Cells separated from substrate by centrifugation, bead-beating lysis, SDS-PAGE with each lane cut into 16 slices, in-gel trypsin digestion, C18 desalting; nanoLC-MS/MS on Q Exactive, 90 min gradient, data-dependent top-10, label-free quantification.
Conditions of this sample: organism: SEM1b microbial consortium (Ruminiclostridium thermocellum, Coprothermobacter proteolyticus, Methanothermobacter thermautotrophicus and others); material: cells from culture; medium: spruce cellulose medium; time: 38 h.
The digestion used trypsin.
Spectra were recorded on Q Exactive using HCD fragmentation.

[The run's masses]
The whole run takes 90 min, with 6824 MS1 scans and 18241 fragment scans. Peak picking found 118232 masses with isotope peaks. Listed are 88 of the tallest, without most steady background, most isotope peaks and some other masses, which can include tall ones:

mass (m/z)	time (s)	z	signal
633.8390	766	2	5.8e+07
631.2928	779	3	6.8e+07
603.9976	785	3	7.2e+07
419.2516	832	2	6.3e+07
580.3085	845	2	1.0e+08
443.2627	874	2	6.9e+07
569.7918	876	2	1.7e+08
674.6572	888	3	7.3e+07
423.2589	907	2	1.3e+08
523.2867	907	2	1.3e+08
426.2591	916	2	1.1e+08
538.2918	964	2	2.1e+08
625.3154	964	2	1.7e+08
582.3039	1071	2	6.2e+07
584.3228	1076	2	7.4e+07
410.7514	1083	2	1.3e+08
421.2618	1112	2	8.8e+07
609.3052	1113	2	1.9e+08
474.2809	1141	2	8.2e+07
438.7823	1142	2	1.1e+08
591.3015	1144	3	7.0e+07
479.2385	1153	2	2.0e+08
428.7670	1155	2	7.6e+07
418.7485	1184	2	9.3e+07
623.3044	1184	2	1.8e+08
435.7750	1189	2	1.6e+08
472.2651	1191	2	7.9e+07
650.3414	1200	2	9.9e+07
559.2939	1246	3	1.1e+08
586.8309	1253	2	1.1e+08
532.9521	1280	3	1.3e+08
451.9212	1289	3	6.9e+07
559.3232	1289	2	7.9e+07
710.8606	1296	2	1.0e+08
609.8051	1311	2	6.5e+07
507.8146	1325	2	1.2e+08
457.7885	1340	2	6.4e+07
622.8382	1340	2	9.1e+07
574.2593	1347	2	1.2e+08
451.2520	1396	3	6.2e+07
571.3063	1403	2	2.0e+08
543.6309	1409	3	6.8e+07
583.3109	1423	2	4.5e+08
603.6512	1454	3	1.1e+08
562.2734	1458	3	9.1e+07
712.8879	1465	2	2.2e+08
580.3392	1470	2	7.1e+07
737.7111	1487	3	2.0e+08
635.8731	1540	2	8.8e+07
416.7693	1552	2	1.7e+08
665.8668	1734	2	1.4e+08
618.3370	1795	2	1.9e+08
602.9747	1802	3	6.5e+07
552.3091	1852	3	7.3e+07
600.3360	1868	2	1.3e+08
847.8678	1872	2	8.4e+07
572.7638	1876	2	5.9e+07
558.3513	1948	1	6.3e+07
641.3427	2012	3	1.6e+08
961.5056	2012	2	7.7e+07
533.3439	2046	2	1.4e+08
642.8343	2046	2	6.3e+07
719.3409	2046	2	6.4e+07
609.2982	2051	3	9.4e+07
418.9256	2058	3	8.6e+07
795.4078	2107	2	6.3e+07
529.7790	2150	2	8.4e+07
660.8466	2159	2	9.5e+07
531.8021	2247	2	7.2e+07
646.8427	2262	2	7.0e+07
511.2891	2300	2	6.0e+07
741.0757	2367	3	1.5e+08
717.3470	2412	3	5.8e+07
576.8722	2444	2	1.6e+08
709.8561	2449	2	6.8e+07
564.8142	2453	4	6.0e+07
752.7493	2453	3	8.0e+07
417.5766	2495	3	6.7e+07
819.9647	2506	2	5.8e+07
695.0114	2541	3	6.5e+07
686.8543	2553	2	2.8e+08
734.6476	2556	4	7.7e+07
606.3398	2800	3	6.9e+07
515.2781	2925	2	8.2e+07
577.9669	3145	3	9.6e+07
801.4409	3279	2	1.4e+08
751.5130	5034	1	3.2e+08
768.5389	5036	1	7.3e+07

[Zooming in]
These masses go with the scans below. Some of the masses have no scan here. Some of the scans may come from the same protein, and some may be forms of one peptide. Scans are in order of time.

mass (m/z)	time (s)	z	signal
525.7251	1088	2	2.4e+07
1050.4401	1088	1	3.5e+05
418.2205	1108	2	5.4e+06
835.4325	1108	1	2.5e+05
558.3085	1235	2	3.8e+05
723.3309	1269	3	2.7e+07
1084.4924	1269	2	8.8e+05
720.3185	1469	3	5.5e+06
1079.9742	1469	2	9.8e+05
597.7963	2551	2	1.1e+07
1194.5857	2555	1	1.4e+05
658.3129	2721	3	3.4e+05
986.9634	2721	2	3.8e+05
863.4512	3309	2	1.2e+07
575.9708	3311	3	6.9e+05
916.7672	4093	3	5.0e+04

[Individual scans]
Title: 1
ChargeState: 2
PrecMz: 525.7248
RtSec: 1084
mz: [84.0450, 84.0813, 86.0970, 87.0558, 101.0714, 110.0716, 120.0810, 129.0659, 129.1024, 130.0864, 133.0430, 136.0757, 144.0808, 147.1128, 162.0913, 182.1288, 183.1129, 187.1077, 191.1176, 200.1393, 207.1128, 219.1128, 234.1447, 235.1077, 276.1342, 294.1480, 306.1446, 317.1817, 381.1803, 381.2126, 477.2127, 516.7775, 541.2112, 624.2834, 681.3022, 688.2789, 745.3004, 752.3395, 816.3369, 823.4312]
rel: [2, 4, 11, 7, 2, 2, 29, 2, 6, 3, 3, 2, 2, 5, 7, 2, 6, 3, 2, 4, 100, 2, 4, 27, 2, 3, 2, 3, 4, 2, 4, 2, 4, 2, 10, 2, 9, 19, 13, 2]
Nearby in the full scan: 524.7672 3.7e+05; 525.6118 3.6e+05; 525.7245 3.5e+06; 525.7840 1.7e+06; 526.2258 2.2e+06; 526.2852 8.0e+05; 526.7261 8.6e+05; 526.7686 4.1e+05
Assigned peaks: y1 +K (147.1128) | y2 +M(+15.99) (294.1480) | y3 +S (381.1803) | y4 +C(+57.02) (541.2112) | y5 +F (688.2789) | y6 +G (745.3004) | y7 +A (816.3369) | b2 +SF (235.1077) | b3 +A (306.1446) | y1-H2O (129.1024) | y1-NH3 (130.0864) | y3-CH4SO (317.1817) | y4-CH4SO (477.2127) | y5-CH4SO (624.2834) | y6-CH4SO (681.3022) | y7-CH4SO (752.3395) | a2 (207.1128) | internal AG-CO (101.0714) | internal AG (129.0659) | internal FA-CO (191.1176) | internal FA (219.1128) | internal FAG (276.1342) | Imm-K-NH3 (84.0813) | Imm-F (120.0810) | Imm-C(cam) (133.0430)
Match: SFAGFC(+57.02)SM(+15.99)K, probability 99%
From: 3-oxoacyl-[acyl-carrier-protein] synthase 2 (Cthe_0932, A3DDY7, Acetivibrio thermocellus)

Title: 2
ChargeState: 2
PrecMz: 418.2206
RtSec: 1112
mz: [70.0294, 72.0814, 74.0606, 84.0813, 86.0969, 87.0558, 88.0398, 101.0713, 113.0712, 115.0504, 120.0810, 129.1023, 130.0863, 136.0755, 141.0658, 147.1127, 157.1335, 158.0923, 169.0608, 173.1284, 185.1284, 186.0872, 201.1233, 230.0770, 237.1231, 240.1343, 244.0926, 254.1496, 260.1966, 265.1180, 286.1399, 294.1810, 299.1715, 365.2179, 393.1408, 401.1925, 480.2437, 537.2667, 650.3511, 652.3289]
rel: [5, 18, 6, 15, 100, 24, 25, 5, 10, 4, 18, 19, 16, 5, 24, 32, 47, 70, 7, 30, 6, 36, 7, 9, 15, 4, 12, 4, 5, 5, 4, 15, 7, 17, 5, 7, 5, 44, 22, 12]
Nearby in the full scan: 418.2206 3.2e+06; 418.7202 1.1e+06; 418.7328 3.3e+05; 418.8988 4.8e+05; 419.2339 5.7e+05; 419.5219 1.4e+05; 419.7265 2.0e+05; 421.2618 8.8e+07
Assigned peaks: y1 +K (147.1127) | y2 +F (294.1810) | y3 +A (365.2179) | y4 +D (480.2437) | y5 +G (537.2667) | y6 +I (650.3511) | b2 +NA (186.0872) | b3 +I (299.1715) | y1-H2O (129.1023) | y1-NH3 (130.0863) | b2-NH3 (169.0608) | a1 (87.0558) | a2 (158.0923) | internal AI-CO (157.1335) | internal AI (185.1284) | internal GDA (244.0926) | internal IGD (286.1399) | Imm-K-NH3 (84.0813) | Imm-L/I (86.0969) | Imm-D (88.0398) | Imm-F (120.0810)
Match: NAIGDAFK, probability 99%
From: 3-oxoacyl-[acyl-carrier-protein] synthase 2 (Cthe_0932, A3DDY7, Acetivibrio thermocellus)

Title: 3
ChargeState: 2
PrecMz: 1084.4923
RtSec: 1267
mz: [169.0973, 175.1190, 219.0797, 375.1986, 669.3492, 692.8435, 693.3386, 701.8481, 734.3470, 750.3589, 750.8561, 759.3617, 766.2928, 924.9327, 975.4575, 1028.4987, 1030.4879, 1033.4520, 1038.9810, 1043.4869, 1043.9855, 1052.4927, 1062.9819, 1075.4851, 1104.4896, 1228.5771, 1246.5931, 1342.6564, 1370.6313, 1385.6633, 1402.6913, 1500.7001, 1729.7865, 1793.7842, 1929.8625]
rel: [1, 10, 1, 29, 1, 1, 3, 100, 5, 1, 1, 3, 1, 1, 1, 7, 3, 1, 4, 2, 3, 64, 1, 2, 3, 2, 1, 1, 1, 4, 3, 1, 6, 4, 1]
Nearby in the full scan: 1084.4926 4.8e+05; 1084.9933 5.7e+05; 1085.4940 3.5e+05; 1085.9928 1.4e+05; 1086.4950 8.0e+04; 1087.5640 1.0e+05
Assigned peaks: y1 +R (175.1190) | y3 +AE (375.1986) | y6 +PFD (734.3470) | y12 (1402.6913) | y12++ (701.8481) | y13++ +D (759.3617) | y16++ +TTE (924.9327) | y17++ +T (975.4575) | b2 +AM(+15.99) (219.0797) | b7 (766.2928) | b16 (1793.7842) | y8-NH3 (1033.4520) | y9-NH3 (1104.4896) | y12-NH3 (1385.6633) | y12-H2O++ (692.8435) | y12-NH3++ (693.3386) | y13-NH3 (1500.7001) | y13-H2O++ (750.3589) | y13-NH3++ (750.8561) | y15-H2O (1729.7865) | b13-CH4SO (1370.6313) | b18-CH4SO (1929.8625) | p-CH4SO++ (1052.4927) | p-H2O++ (1075.4851) | internal PA (169.0973) | internal PALAC(+57.02)R (669.3492)
Match: AM(+15.99)TTTEDPALAC(+57.02)RPFDAER, probability 90%
From: 3-oxoacyl-[acyl-carrier-protein] synthase 2 (Cthe_0932, A3DDY7, Acetivibrio thermocellus)

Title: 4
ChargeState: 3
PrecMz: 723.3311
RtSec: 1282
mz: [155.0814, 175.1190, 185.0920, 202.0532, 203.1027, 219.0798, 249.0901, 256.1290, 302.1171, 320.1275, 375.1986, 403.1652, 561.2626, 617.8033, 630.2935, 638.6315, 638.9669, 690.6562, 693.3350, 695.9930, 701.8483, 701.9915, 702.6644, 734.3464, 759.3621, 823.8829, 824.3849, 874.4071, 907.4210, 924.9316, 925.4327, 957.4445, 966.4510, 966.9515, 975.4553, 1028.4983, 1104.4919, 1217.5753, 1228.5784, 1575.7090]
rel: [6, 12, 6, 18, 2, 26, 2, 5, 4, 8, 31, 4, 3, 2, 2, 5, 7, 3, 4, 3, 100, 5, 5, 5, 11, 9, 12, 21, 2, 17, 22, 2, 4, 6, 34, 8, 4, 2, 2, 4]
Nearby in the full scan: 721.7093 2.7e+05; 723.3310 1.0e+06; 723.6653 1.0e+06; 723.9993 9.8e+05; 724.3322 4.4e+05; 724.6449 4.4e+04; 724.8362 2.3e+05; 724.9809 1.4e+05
The same neutral mass as scan 3, in a different charge state and at about the same time. The peaks in common include scan 3's b2, y1, y3, y6, y12++, y13++, y16++ and y17++.
Assigned peaks: y1 +R (175.1190) | y3 +AE (375.1986) | y6 +PFD (734.3464) | y9++ +AC(+57.02)R (561.2626) | y10++ +L (617.8033) | y12++ +PA (701.8483) | y13++ +D (759.3621) | y14++ +E (823.8829) | y15++ +T (874.4071) | y16++ +T (924.9316) | y17++ +T (975.4553) | b2 +AM(+15.99) (219.0798) | b3 +T (320.1275) | y9-NH3 (1104.4919) | y10-NH3 (1217.5753) | y12-NH3++ (693.3350) | y17-H2O++ (966.4510) | b2-CH4SO (155.0814) | b3-CH4SO (256.1290) | b3-H2O (302.1171) | b4-H2O (403.1652) | internal TT-H2O (185.0920) | internal TT (203.1027) | internal M(+15.99)T (249.0901) | y14++ isotope (824.3849) | y16++ isotope (925.4327) | y17-H2O++ isotope (966.9515)
Match: AM(+15.99)TTTEDPALAC(+57.02)RPFDAER, probability 99%
From: 3-oxoacyl-[acyl-carrier-protein] synthase 2 (Cthe_0932, A3DDY7, Acetivibrio thermocellus)

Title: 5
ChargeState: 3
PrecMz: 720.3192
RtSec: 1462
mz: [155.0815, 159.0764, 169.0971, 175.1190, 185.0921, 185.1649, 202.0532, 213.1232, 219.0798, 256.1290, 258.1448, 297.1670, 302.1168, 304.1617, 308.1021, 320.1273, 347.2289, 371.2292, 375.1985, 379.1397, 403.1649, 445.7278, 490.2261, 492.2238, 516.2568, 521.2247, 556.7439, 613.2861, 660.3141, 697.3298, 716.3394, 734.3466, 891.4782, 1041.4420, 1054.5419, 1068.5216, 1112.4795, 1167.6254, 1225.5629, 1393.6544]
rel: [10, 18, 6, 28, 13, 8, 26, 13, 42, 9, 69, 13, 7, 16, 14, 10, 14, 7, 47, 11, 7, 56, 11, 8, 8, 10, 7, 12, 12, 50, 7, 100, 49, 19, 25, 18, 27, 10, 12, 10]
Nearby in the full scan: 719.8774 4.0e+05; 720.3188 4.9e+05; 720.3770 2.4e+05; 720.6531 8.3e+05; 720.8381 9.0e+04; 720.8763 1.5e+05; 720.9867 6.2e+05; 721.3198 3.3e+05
Relative to scan 3, this peptide measures about 9.03 Da lighter. Recurring here: that scan's b2, y1, y3 and y6. Shifted by that mass, divided by the ion's charge: that scan's y12 to 1393.6544, y12++ to 697.3298.
Assigned peaks: y1 +R (175.1190) | y2 +E (304.1617) | y3 +A (375.1985) | y4 +D (490.2261) | y6 +PF (734.3466) | y7++ +R (445.7278) | y8 +C(+47.98) (1041.4420) | y8++ (521.2247) | y9 +A (1112.4795) | y9++ (556.7439) | y10 +L (1225.5629) | y10++ (613.2861) | y12 +PA (1393.6544) | y12++ (697.3298) | b2 +AM(+15.99) (219.0798) | b3 +T (320.1273) | y6-H2O (716.3394) | b2-CH4SO (155.0815) | b3-CH4SO (256.1290) | b3-H2O (302.1168) | b4-H2O (403.1649) | internal PA (169.0971) | internal C(+47.98)R (308.1021) | internal AC(+47.98)R (379.1397) | internal LAC(+47.98)R (492.2238) | internal RPFD (516.2568) | internal PALAC(+47.98)R (660.3141)
Match: AM(+15.99)TTTEDPALAC(+47.98)RPFDAER, probability 90%
From: 3-oxoacyl-[acyl-carrier-protein] synthase 2 (Cthe_0932, A3DDY7, Acetivibrio thermocellus)

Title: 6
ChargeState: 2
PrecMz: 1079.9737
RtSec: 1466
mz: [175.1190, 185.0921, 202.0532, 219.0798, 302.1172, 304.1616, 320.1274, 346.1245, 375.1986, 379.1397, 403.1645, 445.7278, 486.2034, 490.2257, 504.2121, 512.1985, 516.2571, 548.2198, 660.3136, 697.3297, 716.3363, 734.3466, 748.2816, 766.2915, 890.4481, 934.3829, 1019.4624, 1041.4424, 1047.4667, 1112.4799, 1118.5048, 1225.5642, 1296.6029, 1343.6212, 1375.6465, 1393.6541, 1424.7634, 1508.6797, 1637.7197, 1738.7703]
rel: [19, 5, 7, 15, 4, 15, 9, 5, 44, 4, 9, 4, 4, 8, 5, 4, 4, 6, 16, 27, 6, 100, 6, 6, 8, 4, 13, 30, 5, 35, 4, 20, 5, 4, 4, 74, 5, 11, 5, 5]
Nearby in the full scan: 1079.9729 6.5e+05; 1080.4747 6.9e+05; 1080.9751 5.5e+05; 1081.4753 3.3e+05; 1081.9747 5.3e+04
Same neutral mass as scan 5, in a different charge state and at about the same time. Shared peaks include that scan's y3, y4, y6, y8, y9, y10, y12 and y12++.
Assigned peaks: y1 +R (175.1190) | y2 +E (304.1616) | y3 +A (375.1986) | y4 +D (490.2257) | y6 +PF (734.3466) | y7 +R (890.4481) | y8 +C(+47.98) (1041.4424) | y9 +A (1112.4799) | y10 +L (1225.5642) | y11 +A (1296.6029) | y12 +P (1393.6541) | y12++ (697.3297) | y13 +D (1508.6797) | y14 +E (1637.7197) | y15 +T (1738.7703) | b2 +AM(+15.99) (219.0798) | b3 +T (320.1274) | b7 (766.2915) | b9 +PA (934.3829) | b10 +L (1047.4667) | b11 +A (1118.5048) | y6-H2O (716.3363) | y12-H2O (1375.6465) | b3-H2O (302.1172) | b4-H2O (403.1645) | b5-H2O (504.2121) | b7-H2O (748.2816) | internal TED (346.1245) | internal AC(+47.98)R (379.1397) | internal RPFD (516.2571) | internal PALAC(+47.98)R (660.3136)
Match: AM(+15.99)TTTEDPALAC(+47.98)RPFDAER, probability 90%
From: 3-oxoacyl-[acyl-carrier-protein] synthase 2 (Cthe_0932, A3DDY7, Acetivibrio thermocellus)

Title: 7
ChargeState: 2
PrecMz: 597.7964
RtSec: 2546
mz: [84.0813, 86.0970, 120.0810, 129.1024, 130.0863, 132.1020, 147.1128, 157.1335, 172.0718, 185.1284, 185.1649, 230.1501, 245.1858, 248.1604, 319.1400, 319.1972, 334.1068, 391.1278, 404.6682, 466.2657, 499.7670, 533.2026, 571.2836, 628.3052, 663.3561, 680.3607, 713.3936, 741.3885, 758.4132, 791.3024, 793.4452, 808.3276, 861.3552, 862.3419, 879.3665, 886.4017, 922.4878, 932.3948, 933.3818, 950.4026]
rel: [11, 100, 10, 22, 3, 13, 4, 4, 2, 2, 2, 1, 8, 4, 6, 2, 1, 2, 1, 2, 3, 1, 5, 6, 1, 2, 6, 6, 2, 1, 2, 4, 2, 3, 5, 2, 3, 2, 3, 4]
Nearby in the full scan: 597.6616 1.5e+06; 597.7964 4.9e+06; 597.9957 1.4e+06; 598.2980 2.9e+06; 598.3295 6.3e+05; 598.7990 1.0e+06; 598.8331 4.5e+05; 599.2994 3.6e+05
Assigned peaks: y1 +L (132.1020) | y2 +I (245.1858) | b2 +NG (172.0718) | b3 +F (319.1400) | b8 (808.3276) | b9 +A (879.3665) | b10 +A (950.4026) | b8-NH3 (791.3024) | b9-H2O (861.3552) | b9-NH3 (862.3419) | b10-CH4SO (886.4017) | b10-H2O (932.3948) | b10-NH3 (933.3818) | internal AI-CO (157.1335) | internal AI (185.1284) | internal M(+15.99)GE (334.1068) | internal M(+15.99)GEG (391.1278) | Imm-L/I (86.0970) | Imm-F (120.0810)
Match: NGFVM(+15.99)GEGAAIL, probability 99%
From: 3-oxoacyl-[acyl-carrier-protein] synthase 2 (Cthe_0932, A3DDY7, Acetivibrio thermocellus)

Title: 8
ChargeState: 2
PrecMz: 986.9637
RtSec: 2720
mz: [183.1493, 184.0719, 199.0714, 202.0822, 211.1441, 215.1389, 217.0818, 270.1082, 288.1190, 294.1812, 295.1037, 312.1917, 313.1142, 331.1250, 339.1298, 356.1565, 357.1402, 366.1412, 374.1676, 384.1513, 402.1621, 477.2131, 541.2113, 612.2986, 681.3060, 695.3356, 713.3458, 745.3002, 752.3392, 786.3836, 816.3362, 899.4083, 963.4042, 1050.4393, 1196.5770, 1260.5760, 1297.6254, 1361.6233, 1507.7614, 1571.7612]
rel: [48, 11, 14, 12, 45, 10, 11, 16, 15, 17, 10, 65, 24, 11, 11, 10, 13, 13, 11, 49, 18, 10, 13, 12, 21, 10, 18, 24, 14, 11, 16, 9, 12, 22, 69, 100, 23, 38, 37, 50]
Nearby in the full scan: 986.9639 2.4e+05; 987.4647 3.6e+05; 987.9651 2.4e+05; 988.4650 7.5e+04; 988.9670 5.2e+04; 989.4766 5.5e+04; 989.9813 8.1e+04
Against scan 1, this peptide measures about 922.48 Da heavier. Recurring here: scan 1's y4, y6 and y7.
Assigned peaks: y4 (541.2113) | y6 +GF (745.3002) | y7 +A (816.3362) | y8 +F (963.4042) | y9 +S (1050.4393) | y11 +PL (1260.5760) | y12 +T (1361.6233) | y14 +PI (1571.7612) | y14++ (786.3836) | b3 +GGS (202.0822) | b4 +E (331.1250) | b5 +A (402.1621) | b7 +PI (612.2986) | b8 +T (713.3458) | y4-CH4SO (477.2131) | y6-CH4SO (681.3060) | y7-CH4SO (752.3392) | y8-CH4SO (899.4083) | y11-CH4SO (1196.5770) | y12-CH4SO (1297.6254) | y14-CH4SO (1507.7614) | b3-H2O (184.0719) | b4-H2O (313.1142) | b5-H2O (384.1513) | b8-H2O (695.3356) | a5 (374.1676) | internal PI-CO (183.1493) | internal SE-H2O (199.0714) | internal PI (211.1441) | internal IT (215.1389) | internal SE (217.0818) | internal SEA-H2O (270.1082) | internal SEA (288.1190) | internal PIT-H2O (294.1812) | internal PIT (312.1917)
Match: GGSEAPITPLSFAGFC(+57.02)SM(+15.99)K, probability 99%
From: 3-oxoacyl-[acyl-carrier-protein] synthase 2 (Cthe_0932, A3DDY7, Acetivibrio thermocellus)

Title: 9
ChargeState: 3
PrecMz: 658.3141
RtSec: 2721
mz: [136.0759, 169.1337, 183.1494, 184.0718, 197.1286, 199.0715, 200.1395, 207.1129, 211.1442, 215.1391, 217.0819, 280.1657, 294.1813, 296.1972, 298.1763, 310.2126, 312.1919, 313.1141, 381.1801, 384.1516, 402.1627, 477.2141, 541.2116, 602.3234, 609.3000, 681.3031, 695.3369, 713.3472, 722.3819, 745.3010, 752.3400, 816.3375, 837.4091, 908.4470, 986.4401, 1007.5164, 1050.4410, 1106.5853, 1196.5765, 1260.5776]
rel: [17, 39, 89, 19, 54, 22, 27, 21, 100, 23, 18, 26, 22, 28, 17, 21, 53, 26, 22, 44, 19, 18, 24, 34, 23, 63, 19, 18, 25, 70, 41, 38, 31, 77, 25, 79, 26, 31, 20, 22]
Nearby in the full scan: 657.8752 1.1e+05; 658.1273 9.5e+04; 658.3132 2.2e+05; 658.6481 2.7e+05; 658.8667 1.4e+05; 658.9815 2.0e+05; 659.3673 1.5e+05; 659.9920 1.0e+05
Same neutral mass as scan 8, in a different charge state and at about the same time. Shared peaks include scan 8's b5, b8, y4, y6, y7, y9 and y11.
Assigned peaks: y3 +SM(+15.99)K (381.1801) | y4 +C(+57.02) (541.2116) | y6 +GF (745.3010) | y7 +A (816.3375) | y9 +SF (1050.4410) | y11 +PL (1260.5776) | b5 (402.1627) | b8 +PIT (713.3472) | y4-CH4SO (477.2141) | y6-CH4SO (681.3031) | y7-CH4SO (752.3400) | y9-CH4SO (986.4401) | y11-CH4SO (1196.5765) | b3-H2O (184.0718) | b4-H2O (313.1141) | b5-H2O (384.1516) | b8-H2O (695.3369) | internal PLS-H2O (280.1657) | internal PIT-H2O (294.1813) | internal PLS (298.1763) | internal PIT (312.1919)
Match: GGSEAPITPLSFAGFC(+57.02)SM(+15.99)K, probability 90%
From: 3-oxoacyl-[acyl-carrier-protein] synthase 2 (Cthe_0932, A3DDY7, Acetivibrio thermocellus)

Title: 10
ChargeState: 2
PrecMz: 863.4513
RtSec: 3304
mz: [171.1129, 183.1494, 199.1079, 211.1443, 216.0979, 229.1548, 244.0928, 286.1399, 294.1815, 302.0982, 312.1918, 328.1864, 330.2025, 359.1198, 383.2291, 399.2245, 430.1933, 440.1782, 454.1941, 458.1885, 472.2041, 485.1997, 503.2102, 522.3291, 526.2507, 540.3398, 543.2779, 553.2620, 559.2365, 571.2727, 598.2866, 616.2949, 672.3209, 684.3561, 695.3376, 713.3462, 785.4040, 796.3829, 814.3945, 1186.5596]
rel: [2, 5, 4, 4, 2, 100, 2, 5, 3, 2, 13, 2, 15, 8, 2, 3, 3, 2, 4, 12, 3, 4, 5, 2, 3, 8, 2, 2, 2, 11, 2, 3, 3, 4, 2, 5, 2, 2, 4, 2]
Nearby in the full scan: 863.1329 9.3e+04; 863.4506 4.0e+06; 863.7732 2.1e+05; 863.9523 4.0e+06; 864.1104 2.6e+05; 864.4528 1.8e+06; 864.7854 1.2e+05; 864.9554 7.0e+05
Assigned peaks: y2 +PL (229.1548) | y3 +T (330.2025) | y5 +PI (540.3398) | b3 +GDA (244.0928) | b4 +D (359.1198) | b5 +V (458.1885) | b6 +I (571.2727) | b7 +I (684.3561) | b8 +T (785.4040) | b13 (1186.5596) | y2-H2O (211.1443) | y3-H2O (312.1918) | y5-H2O (522.3291) | b5-H2O (440.1782) | b6-H2O (553.2620) | a3 (216.0979) | a5 (430.1933) | a6 (543.2779) | internal TP-CO (171.1129) | internal TP (199.1079) | internal ADV (286.1399) | internal DAD (302.0982) | internal DVI (328.1864) | internal APIT (383.2291) | internal ADVI (399.2245)
Match: GDADVIITGGSEAPITPL, probability 99%
From: 3-oxoacyl-[acyl-carrier-protein] synthase 2 (Cthe_0932, A3DDY7, Acetivibrio thermocellus)

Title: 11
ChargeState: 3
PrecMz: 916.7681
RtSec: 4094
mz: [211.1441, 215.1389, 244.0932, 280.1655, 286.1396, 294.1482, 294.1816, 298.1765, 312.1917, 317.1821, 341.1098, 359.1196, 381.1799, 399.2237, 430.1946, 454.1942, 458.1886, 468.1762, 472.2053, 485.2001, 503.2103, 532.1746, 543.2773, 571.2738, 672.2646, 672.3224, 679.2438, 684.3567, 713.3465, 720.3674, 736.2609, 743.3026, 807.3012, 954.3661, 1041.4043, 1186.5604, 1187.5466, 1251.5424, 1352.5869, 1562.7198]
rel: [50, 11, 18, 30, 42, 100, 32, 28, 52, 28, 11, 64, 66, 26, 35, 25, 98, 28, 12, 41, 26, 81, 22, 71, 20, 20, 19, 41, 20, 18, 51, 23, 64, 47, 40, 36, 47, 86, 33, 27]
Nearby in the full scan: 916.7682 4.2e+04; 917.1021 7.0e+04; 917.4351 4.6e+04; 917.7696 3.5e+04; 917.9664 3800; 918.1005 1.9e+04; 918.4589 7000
Compared with scan 10, this peptide measures about 1022.39 Da heavier. Recurring here: that scan's b3, b4, b5, b6, b7 and b13. Moved by the same mass: scan 10's y2 to 1251.5424 (y11 here), y3 to 1352.5869 (y12 here), y5 to 1562.7198 (y14 here).
Assigned peaks: y2 +M(+15.99)K (294.1482) | y3 +S (381.1799) | y4 +C(+47.98) (532.1746) | y5 +F (679.2438) | y6 +G (736.2609) | y7 +A (807.3012) | y8 +F (954.3661) | y9 +S (1041.4043) | y11 +PL (1251.5424) | y12 +T (1352.5869) | y14 +PI (1562.7198) | b3 +GDA (244.0932) | b4 +D (359.1196) | b5 +V (458.1886) | b6 +I (571.2738) | b7 +I (684.3567) | b13 (1186.5604) | y3-CH4SO (317.1821) | y4-CH4SO (468.1762) | y6-CH4SO (672.2646) | y7-CH4SO (743.3026) | y11-CH4SO (1187.5466) | b4-H2O (341.1098) | a5 (430.1946) | a6 (543.2773) | internal PI (211.1441) | internal IT (215.1389) | internal PLS-H2O (280.1655) | internal ADV (286.1396) | internal PIT-H2O (294.1816) | internal PLS (298.1765) | internal PIT (312.1917) | internal ADVI (399.2237)
Match: GDADVIITGGSEAPITPLSFAGFC(+47.98)SM(+15.99)K, probability 90%
From: 3-oxoacyl-[acyl-carrier-protein] synthase 2 (Cthe_0932, A3DDY7, Acetivibrio thermocellus)

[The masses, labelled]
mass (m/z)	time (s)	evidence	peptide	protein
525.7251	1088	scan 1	SFAGFC(+57.02)SM(+15.99)K	3-oxoacyl-[acyl-carrier-protein] synthase 2 (A3DDY7)
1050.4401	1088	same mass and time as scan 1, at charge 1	SFAGFC(+57.02)SM(+15.99)K	3-oxoacyl-[acyl-carrier-protein] synthase 2 (A3DDY7)
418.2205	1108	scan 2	NAIGDAFK	3-oxoacyl-[acyl-carrier-protein] synthase 2 (A3DDY7)
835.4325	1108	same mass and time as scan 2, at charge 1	NAIGDAFK	3-oxoacyl-[acyl-carrier-protein] synthase 2 (A3DDY7)
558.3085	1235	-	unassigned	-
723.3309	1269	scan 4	AM(+15.99)TTTEDPALAC(+57.02)RPFDAER	3-oxoacyl-[acyl-carrier-protein] synthase 2 (A3DDY7)
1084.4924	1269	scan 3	AM(+15.99)TTTEDPALAC(+57.02)RPFDAER	3-oxoacyl-[acyl-carrier-protein] synthase 2 (A3DDY7)
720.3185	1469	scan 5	AM(+15.99)TTTEDPALAC(+47.98)RPFDAER	3-oxoacyl-[acyl-carrier-protein] synthase 2 (A3DDY7)
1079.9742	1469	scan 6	AM(+15.99)TTTEDPALAC(+47.98)RPFDAER	3-oxoacyl-[acyl-carrier-protein] synthase 2 (A3DDY7)
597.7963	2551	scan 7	NGFVM(+15.99)GEGAAIL	3-oxoacyl-[acyl-carrier-protein] synthase 2 (A3DDY7)
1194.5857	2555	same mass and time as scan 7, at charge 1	NGFVM(+15.99)GEGAAIL	3-oxoacyl-[acyl-carrier-protein] synthase 2 (A3DDY7)
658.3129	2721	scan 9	GGSEAPITPLSFAGFC(+57.02)SM(+15.99)K	3-oxoacyl-[acyl-carrier-protein] synthase 2 (A3DDY7)
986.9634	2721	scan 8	GGSEAPITPLSFAGFC(+57.02)SM(+15.99)K	3-oxoacyl-[acyl-carrier-protein] synthase 2 (A3DDY7)
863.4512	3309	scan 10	GDADVIITGGSEAPITPL	3-oxoacyl-[acyl-carrier-protein] synthase 2 (A3DDY7)
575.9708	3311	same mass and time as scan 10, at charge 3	GDADVIITGGSEAPITPL	3-oxoacyl-[acyl-carrier-protein] synthase 2 (A3DDY7)
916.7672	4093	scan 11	GDADVIITGGSEAPITPLSFAGFC(+47.98)SM(+15.99)K	3-oxoacyl-[acyl-carrier-protein] synthase 2 (A3DDY7)

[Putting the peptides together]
- Scans 1, 2, 3, 4, 5, 6, 7, 8, 9, 10 and 11: 7 peptides of 3-oxoacyl-[acyl-carrier-protein] synthase 2 (Cthe_0932, A3DDY7, Acetivibrio thermocellus). These scans cover residues 168-175 and 180-237 of its 411 residues.